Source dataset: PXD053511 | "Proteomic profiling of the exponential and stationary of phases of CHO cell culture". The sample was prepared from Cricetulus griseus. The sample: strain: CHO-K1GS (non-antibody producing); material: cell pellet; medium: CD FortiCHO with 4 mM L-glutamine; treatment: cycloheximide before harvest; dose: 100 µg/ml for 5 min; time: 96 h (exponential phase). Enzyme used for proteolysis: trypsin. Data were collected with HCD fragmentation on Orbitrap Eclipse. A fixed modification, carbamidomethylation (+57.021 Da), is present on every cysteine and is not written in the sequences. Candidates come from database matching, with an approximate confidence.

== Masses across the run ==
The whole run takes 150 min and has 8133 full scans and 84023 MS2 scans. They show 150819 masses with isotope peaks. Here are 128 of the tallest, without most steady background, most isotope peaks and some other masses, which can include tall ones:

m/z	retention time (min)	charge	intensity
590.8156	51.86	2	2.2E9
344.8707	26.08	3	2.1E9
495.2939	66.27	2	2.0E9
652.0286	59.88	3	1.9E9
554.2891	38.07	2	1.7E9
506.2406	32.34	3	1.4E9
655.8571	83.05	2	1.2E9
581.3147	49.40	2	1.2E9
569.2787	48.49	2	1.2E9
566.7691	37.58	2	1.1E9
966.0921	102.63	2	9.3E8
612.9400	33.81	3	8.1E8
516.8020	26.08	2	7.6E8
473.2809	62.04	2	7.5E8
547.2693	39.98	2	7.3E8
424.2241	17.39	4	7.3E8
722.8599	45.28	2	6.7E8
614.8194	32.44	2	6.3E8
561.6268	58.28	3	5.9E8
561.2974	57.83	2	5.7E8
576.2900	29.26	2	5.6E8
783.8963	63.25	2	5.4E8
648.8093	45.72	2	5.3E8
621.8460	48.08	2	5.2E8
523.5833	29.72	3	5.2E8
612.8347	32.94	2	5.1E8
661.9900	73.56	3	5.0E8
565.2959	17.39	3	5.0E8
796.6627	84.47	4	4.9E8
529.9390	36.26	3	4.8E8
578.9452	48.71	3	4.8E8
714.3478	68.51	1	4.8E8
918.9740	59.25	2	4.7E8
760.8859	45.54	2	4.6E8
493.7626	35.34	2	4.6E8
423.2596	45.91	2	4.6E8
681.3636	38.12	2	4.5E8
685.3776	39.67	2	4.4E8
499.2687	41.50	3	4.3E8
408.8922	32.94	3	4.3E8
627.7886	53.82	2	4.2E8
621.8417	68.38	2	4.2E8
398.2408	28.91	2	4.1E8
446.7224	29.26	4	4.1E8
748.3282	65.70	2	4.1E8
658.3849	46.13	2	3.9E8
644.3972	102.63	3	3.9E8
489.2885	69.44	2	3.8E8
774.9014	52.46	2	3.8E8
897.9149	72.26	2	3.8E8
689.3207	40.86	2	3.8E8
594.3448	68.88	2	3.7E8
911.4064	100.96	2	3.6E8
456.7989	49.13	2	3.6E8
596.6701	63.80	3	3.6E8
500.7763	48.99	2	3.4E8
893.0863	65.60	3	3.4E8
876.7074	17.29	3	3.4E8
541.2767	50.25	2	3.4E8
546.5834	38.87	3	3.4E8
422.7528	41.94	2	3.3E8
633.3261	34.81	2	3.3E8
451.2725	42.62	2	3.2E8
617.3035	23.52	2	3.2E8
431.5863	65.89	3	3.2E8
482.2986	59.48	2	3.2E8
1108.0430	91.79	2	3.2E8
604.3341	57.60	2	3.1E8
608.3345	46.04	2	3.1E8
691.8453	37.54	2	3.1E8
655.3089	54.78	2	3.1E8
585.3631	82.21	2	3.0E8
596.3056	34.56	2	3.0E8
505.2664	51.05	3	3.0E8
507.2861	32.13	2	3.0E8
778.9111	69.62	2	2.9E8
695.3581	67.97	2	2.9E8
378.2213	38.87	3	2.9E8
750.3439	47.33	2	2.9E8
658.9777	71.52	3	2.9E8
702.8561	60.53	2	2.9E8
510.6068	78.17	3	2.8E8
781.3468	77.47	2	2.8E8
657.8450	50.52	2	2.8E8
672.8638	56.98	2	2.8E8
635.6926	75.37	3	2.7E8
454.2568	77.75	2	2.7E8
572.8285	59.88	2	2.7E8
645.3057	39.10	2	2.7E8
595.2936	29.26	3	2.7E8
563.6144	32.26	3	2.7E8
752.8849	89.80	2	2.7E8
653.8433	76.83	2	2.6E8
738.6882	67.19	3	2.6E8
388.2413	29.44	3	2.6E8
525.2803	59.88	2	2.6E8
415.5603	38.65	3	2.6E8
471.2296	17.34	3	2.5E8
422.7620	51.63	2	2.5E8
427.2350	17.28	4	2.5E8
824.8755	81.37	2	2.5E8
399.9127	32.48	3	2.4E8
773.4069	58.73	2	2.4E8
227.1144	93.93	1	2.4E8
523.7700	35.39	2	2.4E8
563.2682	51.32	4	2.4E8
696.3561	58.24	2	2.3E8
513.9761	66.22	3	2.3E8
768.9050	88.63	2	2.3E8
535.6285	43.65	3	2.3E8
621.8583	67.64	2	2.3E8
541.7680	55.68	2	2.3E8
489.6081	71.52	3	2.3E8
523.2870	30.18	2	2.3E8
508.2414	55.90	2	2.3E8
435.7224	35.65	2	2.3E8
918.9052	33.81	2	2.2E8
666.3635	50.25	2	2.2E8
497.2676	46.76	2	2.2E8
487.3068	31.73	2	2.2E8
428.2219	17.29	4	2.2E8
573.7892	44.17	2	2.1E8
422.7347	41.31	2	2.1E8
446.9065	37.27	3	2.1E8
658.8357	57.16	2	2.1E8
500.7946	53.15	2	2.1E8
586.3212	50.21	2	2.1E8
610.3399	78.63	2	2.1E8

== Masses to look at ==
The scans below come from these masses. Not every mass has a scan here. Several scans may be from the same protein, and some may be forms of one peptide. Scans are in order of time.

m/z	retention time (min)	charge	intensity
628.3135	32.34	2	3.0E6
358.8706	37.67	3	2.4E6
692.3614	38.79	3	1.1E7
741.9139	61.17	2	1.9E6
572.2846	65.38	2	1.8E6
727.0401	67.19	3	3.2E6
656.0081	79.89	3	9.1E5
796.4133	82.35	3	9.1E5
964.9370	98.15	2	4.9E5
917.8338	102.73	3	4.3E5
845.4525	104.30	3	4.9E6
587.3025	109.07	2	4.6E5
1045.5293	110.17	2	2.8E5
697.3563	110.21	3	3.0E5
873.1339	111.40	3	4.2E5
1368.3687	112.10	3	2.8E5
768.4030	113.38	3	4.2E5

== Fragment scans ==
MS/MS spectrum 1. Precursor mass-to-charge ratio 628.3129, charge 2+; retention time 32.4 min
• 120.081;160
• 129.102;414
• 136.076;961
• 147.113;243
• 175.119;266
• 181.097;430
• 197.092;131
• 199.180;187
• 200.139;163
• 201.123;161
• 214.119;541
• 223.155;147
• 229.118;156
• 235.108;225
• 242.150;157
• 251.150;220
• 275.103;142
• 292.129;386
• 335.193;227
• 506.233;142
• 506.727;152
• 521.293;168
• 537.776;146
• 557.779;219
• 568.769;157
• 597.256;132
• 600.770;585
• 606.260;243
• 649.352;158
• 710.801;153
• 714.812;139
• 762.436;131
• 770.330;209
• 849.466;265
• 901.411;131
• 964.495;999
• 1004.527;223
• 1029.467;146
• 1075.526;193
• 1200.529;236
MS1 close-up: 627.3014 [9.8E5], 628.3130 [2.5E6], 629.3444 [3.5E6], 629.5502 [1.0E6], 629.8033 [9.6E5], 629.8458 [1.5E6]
Peak assignments:
147.11	y1+ +K
335.19	y3+ +ST
521.29	y5+ +SV
649.35	y6+ +Q
762.44	y7+ +L
849.47	y8+ +S
964.50	y9+ +D
292.13	b2+ +YQ
129.10	y1-H2O+
1075.53	y10-NH3+
537.78	y10-H2O++
275.10	b2-NH3+
136.08	Imm-Y
ID: YQDSLQSVSTK
Reliability: 0.99

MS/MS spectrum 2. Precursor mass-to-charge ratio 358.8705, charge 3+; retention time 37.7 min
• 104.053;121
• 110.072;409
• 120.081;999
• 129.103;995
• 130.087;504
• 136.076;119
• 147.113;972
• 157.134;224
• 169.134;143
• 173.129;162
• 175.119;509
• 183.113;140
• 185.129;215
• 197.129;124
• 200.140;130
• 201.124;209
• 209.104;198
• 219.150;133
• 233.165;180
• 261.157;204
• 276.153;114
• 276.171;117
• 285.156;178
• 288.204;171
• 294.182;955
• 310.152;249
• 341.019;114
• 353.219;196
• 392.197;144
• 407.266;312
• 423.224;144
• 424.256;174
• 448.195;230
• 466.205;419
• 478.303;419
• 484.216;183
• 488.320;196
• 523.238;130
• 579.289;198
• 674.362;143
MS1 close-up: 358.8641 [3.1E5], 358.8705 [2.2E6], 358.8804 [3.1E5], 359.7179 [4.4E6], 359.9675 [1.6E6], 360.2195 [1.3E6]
Peak assignments:
147.11	y1+ +K
294.18	y2+ +F
407.27	y3+ +L
478.30	y4+ +A
310.15	b3+ +TAH
484.22	b5+ +SS
129.10	y1-H2O+
130.09	y1-NH3+
276.17	y2-H2O+
466.21	b5-H2O+
579.29	b6-H2O+
157.13	int(LA-CO)
173.13	int(SL-CO)
183.11	int(SL-H2O)
185.13	int(LA)
201.12	int(SL)
209.10	int(AH)
110.07	Imm-H
120.08	Imm-F
ID: TAHSSLALFK
Reliability: 0.99

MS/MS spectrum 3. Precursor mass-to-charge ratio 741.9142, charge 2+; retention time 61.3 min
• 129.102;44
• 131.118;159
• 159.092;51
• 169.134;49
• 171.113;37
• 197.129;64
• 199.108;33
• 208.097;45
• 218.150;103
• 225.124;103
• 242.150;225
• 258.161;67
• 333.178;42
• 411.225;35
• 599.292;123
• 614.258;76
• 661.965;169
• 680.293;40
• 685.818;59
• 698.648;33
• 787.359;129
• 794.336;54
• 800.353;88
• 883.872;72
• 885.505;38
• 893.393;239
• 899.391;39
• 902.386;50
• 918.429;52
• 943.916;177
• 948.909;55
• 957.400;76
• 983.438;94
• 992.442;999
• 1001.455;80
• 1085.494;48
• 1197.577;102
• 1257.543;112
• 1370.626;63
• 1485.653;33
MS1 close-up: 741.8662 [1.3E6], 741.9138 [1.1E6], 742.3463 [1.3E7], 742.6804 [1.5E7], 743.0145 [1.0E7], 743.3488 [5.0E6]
Peak assignments:
885.51	y8+
242.15	b2+ +LQ
129.10	y1-H2O+
225.12	b2-NH3+
ID: LQVEQPALQELSK
Reliability: 0.60
Probable co-eluting peptide: LQPTWNDLGDKYNSMEDAK (3+), giving y2+ 218.15, y3+ 333.18, y6+ 680.29, y7+ 794.34, y8+ 957.40, y9+ 1085.49, y11+ 1257.54, y12+ 1370.63, y13+ 1485.65

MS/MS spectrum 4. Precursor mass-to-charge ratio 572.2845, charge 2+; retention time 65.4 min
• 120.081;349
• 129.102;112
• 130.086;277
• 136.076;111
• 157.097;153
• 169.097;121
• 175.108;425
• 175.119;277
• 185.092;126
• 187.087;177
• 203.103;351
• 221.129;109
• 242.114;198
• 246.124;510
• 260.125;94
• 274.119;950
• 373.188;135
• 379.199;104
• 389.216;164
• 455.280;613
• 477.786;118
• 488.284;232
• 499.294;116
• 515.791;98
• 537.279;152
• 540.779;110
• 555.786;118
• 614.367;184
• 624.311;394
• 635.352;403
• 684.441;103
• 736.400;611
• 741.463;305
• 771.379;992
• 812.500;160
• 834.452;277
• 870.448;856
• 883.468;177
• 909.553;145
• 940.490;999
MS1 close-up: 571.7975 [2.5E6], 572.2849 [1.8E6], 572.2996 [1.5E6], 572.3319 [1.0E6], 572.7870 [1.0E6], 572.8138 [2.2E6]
Peak assignments:
175.12	y1+ +R
537.28	y4+ +YAQ
624.31	y5+ +S
771.38	y6+ +F
870.45	y7+ +V
274.12	b2+ +SW
373.19	b3+ +V
246.12	a2+
120.08	Imm-F
136.08	Imm-Y
ID: SWVFSYAQR
Reliability: 0.99
Probable co-eluting peptide: TTGFTFVVDR (2+), giving b2+ 203.10, b3+ 260.13, y3+ 389.22, y4+ 488.28, y5+ 635.35, y6+ 736.40, y7+ 883.47, y8+ 940.49

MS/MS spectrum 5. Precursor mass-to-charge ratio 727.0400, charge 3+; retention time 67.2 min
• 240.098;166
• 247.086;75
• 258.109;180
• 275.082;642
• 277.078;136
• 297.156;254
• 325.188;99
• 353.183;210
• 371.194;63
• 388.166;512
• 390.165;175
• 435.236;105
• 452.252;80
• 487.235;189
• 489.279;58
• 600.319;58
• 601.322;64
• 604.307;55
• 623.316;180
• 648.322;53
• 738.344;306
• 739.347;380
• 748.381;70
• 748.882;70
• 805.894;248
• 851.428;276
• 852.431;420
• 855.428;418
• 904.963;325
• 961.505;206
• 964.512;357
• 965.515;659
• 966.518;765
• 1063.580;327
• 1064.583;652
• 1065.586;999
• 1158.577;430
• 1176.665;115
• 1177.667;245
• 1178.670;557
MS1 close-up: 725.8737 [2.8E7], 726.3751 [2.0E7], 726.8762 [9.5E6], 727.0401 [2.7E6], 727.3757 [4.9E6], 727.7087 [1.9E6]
Peak assignments:
489.28	y4+
604.31	y5+ +D
1158.58	y11+
648.32	y12++ +H
748.38	y14++ +LS
805.89	y15++ +D
855.43	y16++ +V
904.96	y17++ +V
961.51	y18++ +I
258.11	b2+ +EQ
371.19	b3+ +I
240.10	b2-H2O+
353.18	b3-H2O+
452.25	b4-H2O+
435.24	int(LSHP)
748.88	y14++ iso1
ID: EQIVVDLSHPGVSVDDQVSR
Reliability: 0.90

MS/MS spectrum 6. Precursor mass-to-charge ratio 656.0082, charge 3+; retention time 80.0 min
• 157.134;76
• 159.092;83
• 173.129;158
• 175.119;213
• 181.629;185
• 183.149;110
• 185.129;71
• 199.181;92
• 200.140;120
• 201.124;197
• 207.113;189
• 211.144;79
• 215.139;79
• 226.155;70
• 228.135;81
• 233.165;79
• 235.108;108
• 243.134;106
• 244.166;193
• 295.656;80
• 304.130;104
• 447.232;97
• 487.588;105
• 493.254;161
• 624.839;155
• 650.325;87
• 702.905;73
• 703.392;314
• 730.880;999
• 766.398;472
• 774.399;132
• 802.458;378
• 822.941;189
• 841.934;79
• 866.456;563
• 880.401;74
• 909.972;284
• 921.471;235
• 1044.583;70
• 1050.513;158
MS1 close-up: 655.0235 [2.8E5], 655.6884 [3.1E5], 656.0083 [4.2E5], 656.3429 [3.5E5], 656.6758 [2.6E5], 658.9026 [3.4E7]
Peak assignments:
175.12	y1+ +R
624.84	y10++
730.88	y12++ +PD
766.40	y13++ +A
822.94	y14++ +L
866.46	y15++ +S
909.97	y16++ +S
235.11	b2+ +FS
304.13	b3-H2O+
207.11	a2+
650.33	parent-NH3+++
157.13	int(LA-CO)
173.13	int(SL-CO)
185.13	int(LA)
200.14	int(LN-CO)
201.12	int(SL)
215.14	int(EL-CO)
228.14	int(LN)
243.13	int(EL)
ID: FSSLAPDLDRLNELGYR
Reliability: 0.90

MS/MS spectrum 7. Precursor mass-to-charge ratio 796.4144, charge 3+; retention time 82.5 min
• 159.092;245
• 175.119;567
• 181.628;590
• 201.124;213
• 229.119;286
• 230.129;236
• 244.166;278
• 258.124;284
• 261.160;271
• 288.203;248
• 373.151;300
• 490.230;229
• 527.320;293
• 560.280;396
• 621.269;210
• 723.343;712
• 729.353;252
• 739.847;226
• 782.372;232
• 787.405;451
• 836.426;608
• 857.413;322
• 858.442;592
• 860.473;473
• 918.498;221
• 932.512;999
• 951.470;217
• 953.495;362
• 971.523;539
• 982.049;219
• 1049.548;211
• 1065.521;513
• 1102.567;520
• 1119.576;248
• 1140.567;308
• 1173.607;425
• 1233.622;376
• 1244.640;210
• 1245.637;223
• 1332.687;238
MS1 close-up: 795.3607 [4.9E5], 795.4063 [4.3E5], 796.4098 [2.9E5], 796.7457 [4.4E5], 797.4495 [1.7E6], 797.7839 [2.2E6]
Peak assignments:
175.12	y1+ +R
560.28	y5+
723.34	y6+ +Y
836.43	y7+ +L
951.47	y16-NH3++
1049.55	b9-H2O+
ID: LLQNVLEQEQEQVLYSSPNR
Reliability: 0.60

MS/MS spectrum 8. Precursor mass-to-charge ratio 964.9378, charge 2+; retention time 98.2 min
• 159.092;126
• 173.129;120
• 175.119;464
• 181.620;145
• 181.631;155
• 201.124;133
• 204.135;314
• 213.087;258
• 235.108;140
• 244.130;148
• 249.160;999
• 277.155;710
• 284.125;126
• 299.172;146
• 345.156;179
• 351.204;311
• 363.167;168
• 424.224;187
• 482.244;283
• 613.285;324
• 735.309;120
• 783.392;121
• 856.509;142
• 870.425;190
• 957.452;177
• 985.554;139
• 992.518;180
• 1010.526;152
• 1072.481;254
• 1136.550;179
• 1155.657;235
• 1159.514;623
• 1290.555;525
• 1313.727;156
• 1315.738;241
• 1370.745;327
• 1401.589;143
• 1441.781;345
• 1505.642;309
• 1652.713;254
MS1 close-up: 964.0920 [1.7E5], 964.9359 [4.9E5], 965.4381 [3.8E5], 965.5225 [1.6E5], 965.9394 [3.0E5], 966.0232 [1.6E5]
Peak assignments:
204.14	y2+ +GK
351.20	y3+ +F
482.24	y4+ +M
613.29	y5+ +M
783.39	y7+ +GL
870.43	y8+ +S
957.45	y9+ +S
1072.48	y10+ +D
1159.51	y11+ +S
1290.56	y12+ +M
1505.64	y14+ +SQ
1652.71	y15+ +F
277.16	b2+ +YI
424.22	b3+ +F
1401.59	y13-NH3+
249.16	a2+
235.11	int(FS)
345.16	int(FSQ-H2O)
363.17	int(FSQ)
ID: YIFSQMSDSSGLMMFGK
Reliability: 0.99

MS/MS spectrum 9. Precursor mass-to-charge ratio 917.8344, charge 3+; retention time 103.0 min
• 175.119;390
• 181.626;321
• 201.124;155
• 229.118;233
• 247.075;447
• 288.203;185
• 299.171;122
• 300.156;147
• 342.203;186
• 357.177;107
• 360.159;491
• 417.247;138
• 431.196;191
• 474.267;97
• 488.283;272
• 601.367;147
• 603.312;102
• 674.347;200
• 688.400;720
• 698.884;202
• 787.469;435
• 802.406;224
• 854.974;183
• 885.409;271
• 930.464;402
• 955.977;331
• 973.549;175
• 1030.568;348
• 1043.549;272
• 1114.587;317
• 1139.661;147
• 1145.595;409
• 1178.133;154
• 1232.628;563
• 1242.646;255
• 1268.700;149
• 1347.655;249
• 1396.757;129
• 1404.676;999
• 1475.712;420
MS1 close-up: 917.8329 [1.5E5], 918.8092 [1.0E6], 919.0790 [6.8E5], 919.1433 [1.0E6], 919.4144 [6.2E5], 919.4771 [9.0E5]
Peak assignments:
175.12	y1+ +R
288.20	y2+ +L
474.27	y4+ +EG
603.31	y5+ +E
802.41	y7+ +QA
930.46	y8+ +Q
1043.55	y9+ +I
1114.59	y10+ +A
1242.65	y11+ +Q
299.17	b3+ +LAN
674.35	b6+ +VFE
1139.66	b10+
1268.70	b11+ +E
1396.76	b12+ +Q
698.88	b12++
854.97	b15++ +IQA
1030.57	b18-H2O++
300.16	int(EGL)
342.20	int(IVE)
357.18	int(VEQ)
ID: LANVFERPIVEQIQAIQQAEEGLR
Reliability: 0.99
Probable co-eluting peptide: MDLAGDSDGWVSLAELR (2+), giving b2+ 247.08, b3+ 360.16, y3+ 417.25, b4+ 431.20, y4+ 488.28, y5+ 601.37, y6+ 688.40, y7+ 787.47, y8+ 973.55, y10+ 1145.60, y11+ 1232.63, y12+ 1347.66, y13+ 1404.68, y14+ 1475.71

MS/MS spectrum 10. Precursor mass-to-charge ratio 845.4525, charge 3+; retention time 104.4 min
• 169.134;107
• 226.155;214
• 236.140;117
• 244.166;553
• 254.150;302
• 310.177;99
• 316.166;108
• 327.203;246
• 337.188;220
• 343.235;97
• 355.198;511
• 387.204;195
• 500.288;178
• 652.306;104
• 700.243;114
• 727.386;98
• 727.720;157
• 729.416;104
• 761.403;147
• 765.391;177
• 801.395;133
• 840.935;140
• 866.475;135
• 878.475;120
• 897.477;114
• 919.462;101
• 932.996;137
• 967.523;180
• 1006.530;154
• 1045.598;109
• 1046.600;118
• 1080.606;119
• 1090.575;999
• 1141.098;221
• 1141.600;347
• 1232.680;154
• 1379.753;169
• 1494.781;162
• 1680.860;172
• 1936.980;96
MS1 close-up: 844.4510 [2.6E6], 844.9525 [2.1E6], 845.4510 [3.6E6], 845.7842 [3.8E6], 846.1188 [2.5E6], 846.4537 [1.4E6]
Peak assignments:
244.17	y2+ +PK
343.24	y3+ +V
729.42	y7+
866.48	y8+ +H
967.52	y9+ +T
1080.61	y10+ +L
1379.75	y13+ +GEL
1494.78	y14+ +D
1680.86	y15+ +W
840.94	y15++
897.48	y16++ +L
933.00	y17++ +A
1006.53	y18++ +F
1090.58	y20++ +PA
1141.10	y21++ +T
254.15	b3+ +GPV
355.20	b4+ +T
236.14	b3-H2O+
337.19	b4-H2O+
226.16	a3+
327.20	a4+
316.17	int(PAF)
387.20	int(PAFA)
500.29	int(PAFAL)
1141.60	y21++ iso1
ID: GPVTPAFALWDGELLTHSGLEVPK
Reliability: 0.99

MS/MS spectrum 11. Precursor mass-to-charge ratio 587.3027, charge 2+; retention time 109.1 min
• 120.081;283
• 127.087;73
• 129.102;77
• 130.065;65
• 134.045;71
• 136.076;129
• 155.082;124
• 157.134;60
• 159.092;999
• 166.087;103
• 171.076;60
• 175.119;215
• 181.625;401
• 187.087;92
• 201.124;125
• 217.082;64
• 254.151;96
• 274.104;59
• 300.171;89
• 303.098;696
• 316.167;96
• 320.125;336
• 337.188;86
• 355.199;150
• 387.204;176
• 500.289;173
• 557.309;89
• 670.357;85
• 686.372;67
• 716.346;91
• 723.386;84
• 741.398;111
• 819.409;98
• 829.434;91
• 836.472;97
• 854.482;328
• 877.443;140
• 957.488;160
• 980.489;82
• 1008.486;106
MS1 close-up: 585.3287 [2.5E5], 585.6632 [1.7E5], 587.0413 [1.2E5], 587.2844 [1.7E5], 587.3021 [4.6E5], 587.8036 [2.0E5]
Peak assignments:
134.05	y1+ +D
320.13	y2+ +W
819.41	y7+
155.08	b2+ +GP
254.15	b3+ +V
355.20	b4+ +T
670.36	b7+ +PAF
741.40	b8+ +A
854.48	b9+ +L
337.19	b4-H2O+
723.39	b8-H2O+
836.47	b9-H2O+
127.09	a2+
201.12	int(VT)
300.17	int(LW)
316.17	int(PAF)
387.20	int(PAFA)
500.29	int(PAFAL)
686.37	int(PAFALW)
120.08	Imm-F
159.09	Imm-W
ID: GPVTPAFALWD
Reliability: 0.99

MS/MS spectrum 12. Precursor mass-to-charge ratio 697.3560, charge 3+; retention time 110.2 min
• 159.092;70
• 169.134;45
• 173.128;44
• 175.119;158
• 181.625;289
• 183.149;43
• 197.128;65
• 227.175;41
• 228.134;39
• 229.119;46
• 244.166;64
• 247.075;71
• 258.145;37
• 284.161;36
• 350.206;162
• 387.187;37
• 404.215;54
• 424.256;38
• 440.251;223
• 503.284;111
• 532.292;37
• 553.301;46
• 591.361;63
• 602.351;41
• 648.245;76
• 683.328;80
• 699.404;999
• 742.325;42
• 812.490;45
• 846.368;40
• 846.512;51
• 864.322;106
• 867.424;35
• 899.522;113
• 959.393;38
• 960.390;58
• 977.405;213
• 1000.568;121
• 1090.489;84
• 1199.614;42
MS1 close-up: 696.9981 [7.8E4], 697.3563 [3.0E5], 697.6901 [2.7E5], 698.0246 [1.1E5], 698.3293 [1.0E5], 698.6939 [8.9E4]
Peak assignments:
404.22	y3+ +QEK
503.28	y4+ +V
602.35	y5+ +V
699.40	y6+ +P
350.21	y6++
812.49	y7+ +I
899.52	y8+ +S
1000.57	y9+ +T
247.08	b2+ +MD
648.25	b5+ +SQW
864.32	b7+ +TD
977.41	b8+ +L
1090.49	b9+ +L
258.15	y2-H2O+
387.19	y3-NH3+
959.39	b8-H2O+
169.13	int(PV-CO)
197.13	int(PV)
227.18	int(LL)
228.13	int(VQ)
229.12	int(DL)
424.26	int(PVVQ)
553.30	int(PVVQE)
159.09	Imm-W
ID: MDSQWTDLLTSIPVVQEK
Reliability: 0.99

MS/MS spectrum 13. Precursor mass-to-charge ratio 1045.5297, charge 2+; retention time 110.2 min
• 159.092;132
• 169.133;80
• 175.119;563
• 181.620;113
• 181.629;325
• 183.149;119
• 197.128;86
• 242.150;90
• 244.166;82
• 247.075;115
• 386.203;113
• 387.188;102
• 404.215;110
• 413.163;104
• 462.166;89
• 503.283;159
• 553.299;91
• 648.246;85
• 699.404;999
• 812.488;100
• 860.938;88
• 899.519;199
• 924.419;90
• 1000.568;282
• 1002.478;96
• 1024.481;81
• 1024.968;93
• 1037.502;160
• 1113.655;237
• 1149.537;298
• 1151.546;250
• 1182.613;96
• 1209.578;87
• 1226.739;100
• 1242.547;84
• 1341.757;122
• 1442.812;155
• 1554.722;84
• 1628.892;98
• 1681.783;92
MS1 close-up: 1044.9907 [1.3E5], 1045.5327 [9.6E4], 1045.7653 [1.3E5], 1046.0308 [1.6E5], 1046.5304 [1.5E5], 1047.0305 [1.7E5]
Same neutral mass as scan 12, at another charge and at about the same time. Shared peaks include scan 12's b2+, b5+, y3+, y4+, y6+, y7+, y8+ and y9+.
Peak assignments:
404.22	y3+ +QEK
503.28	y4+ +V
699.40	y6+ +PV
812.49	y7+ +I
899.52	y8+ +S
1000.57	y9+ +T
1113.66	y10+ +L
1226.74	y11+ +L
1341.76	y12+ +D
1442.81	y13+ +T
1628.89	y14+ +W
247.08	b2+ +MD
462.17	b4+ +SQ
648.25	b5+ +W
386.20	y3-H2O+
387.19	y3-NH3+
169.13	int(PV-CO)
197.13	int(PV)
553.30	int(PVVQE)
159.09	Imm-W
ID: MDSQWTDLLTSIPVVQEK
Reliability: 0.99

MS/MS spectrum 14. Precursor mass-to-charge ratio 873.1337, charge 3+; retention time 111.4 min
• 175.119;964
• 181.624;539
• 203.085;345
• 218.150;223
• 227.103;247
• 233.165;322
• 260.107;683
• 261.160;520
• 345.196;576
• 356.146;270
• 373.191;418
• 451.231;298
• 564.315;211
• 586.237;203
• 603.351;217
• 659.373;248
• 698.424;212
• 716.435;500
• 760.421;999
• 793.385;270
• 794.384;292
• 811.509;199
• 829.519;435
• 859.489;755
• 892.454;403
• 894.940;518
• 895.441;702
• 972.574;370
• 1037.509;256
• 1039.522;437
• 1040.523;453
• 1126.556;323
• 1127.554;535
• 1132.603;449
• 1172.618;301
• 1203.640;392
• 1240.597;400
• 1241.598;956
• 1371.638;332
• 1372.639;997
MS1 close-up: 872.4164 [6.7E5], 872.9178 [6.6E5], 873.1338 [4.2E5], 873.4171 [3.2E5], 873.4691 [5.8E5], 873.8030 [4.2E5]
Peak assignments:
218.15	y2+ +AK
659.37	y6+
760.42	y7+ +T
859.49	y8+ +V
972.57	y9+ +L
1132.60	y10+ +C
1203.64	y11+ +A
894.94	y16++
261.16	b2+ +LF
603.35	b6+
716.44	b7+ +L
829.52	b8+ +L
698.42	b7-H2O+
811.51	b8-H2O+
233.17	a2+
356.15	int(PEE)
373.19	int(CLV)
586.24	int(PEETE)
895.44	y16++ iso1
ID: LFVATALLPEETEACLVTQEALAK
Reliability: 0.90

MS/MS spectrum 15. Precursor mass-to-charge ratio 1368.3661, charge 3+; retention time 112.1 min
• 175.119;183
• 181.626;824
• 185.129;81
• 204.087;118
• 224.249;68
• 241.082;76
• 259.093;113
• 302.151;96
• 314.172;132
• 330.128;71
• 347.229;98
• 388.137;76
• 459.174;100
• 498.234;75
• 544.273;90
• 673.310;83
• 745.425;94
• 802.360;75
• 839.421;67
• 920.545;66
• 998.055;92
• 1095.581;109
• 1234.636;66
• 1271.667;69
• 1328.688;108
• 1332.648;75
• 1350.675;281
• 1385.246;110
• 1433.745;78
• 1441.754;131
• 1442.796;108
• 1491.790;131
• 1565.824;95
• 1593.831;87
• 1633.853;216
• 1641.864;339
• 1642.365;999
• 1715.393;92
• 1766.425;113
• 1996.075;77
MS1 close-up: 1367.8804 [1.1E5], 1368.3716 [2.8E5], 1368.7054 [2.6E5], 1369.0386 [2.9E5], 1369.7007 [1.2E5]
Peak assignments:
347.23	y3+ +LSK
745.43	y7+
1442.80	y12+
998.06	y18++
1328.69	y24++
1385.25	y25++ +L
1491.79	y27++ +VN
1593.83	y29++ +GF
1642.37	y30++ +P
1766.43	y32++ +TF
185.13	b2+ +LA
314.17	b3+ +E
673.31	b6+ +EET
1433.75	y26-NH3++
1633.85	y30-NH3++
802.36	b7-H2O+
241.08	int(EE-H2O)
259.09	int(EE)
302.15	int(FPG)
330.13	int(AEE)
388.14	int(EEE)
459.17	int(AEEE)
ID: LAEEETFPGFVNLN[Deamidated]STETQPAGVIDRWELLQAQALSK
Reliability: 0.45
Alternative assignments: LAEEETFPGFVNLNSTETQ[Deamidated]PAGVIDRWELLQAQALSK (0.35)

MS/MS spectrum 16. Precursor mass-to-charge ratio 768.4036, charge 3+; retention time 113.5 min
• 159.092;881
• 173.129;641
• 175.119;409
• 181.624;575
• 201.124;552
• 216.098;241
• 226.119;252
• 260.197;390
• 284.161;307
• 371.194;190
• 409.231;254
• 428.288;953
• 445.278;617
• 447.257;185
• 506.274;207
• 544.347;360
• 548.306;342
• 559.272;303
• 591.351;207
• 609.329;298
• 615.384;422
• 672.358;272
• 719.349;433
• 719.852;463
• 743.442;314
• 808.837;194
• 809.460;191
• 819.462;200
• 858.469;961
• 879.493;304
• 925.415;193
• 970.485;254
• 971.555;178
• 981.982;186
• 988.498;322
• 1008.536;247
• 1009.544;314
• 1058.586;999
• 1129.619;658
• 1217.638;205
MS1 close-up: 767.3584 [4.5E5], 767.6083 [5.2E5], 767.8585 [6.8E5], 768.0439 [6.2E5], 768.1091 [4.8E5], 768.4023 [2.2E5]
Peak assignments:
260.20	y2+ +LK
445.28	y4+ +GQ
544.35	y5+ +V
615.38	y6+ +A
743.44	y7+ +Q
858.47	y8+ +D
971.56	y9+ +L
1058.59	y10+ +S
1129.62	y11+ +A
559.27	b5+
672.36	b6+ +L
988.50	b9+ +SQT
284.16	b3-H2O+
970.49	b9-H2O+
216.10	int(SQ)
371.19	int(LQE)
159.09	Imm-W
ID: STLQELSQTWASLDQAVGQLK
Reliability: 0.99
Probable co-eluting peptide: SIASADMDFNQLEAFLTAQTK (3+), giving b2+ 201.12, y4+ 447.26, y5+ 548.31, y8+ 879.49, y9+ 1008.54

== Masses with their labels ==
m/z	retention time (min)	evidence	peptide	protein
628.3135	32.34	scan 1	YQDSLQSVSTK	Syne1
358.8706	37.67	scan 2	TAHSSLALFK	Spryd4
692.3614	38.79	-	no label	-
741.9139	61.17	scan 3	LQVEQPALQELSK (uncertain)	Syne1, if the peptide is right
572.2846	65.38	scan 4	SWVFSYAQR	Spryd4
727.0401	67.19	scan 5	EQIVVDLSHPGVSVDDQVSR	UDP-glucose 6-dehydrogenase (A0A8C2MC28)
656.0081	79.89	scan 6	FSSLAPDLDRLNELGYR	Syne1
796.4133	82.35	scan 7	LLQNVLEQEQEQVLYSSPNR (uncertain)	Syne1, if the peptide is right
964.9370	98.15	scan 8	YIFSQMSDSSGLMMFGK	Dtnb
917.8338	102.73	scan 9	LANVFERPIVEQIQAIQQAEEGLR	Syne1
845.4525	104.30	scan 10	GPVTPAFALWDGELLTHSGLEVPK	Spryd4
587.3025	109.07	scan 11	GPVTPAFALWD	Spryd4
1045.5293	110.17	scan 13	MDSQWTDLLTSIPVVQEK	Syne1
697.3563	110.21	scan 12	MDSQWTDLLTSIPVVQEK	Syne1
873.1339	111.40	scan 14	LFVATALLPEETEACLVTQEALAK	Syne1
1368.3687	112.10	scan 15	LAEEETFPGFVNLN[Deamidated]STETQPAGVIDRWELLQAQALSK (only a guess)	Syne1, if the peptide is right
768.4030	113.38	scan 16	STLQELSQTWASLDQAVGQLK	Syne1

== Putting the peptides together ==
- Scans 1, 6, 9, 12, 13, 14 and 16: 6 peptides of Nesprin-1 (Syne1, A0A9J7K3N8). These scans cover residues 5956-5966, 6390-6413, 6500-6523, 6873-6890, 7091-7111 and 7392-7408 of its 8807 residues. Scans 3, 7 and 15 may belong here too.
- Scans 2, 4, 10 and 11: 4 peptides of SPRY domain-containing protein 4 (Spryd4, G3HRN5). These scans cover residues 38-47, 121-129 and 182-205 of its 207 residues.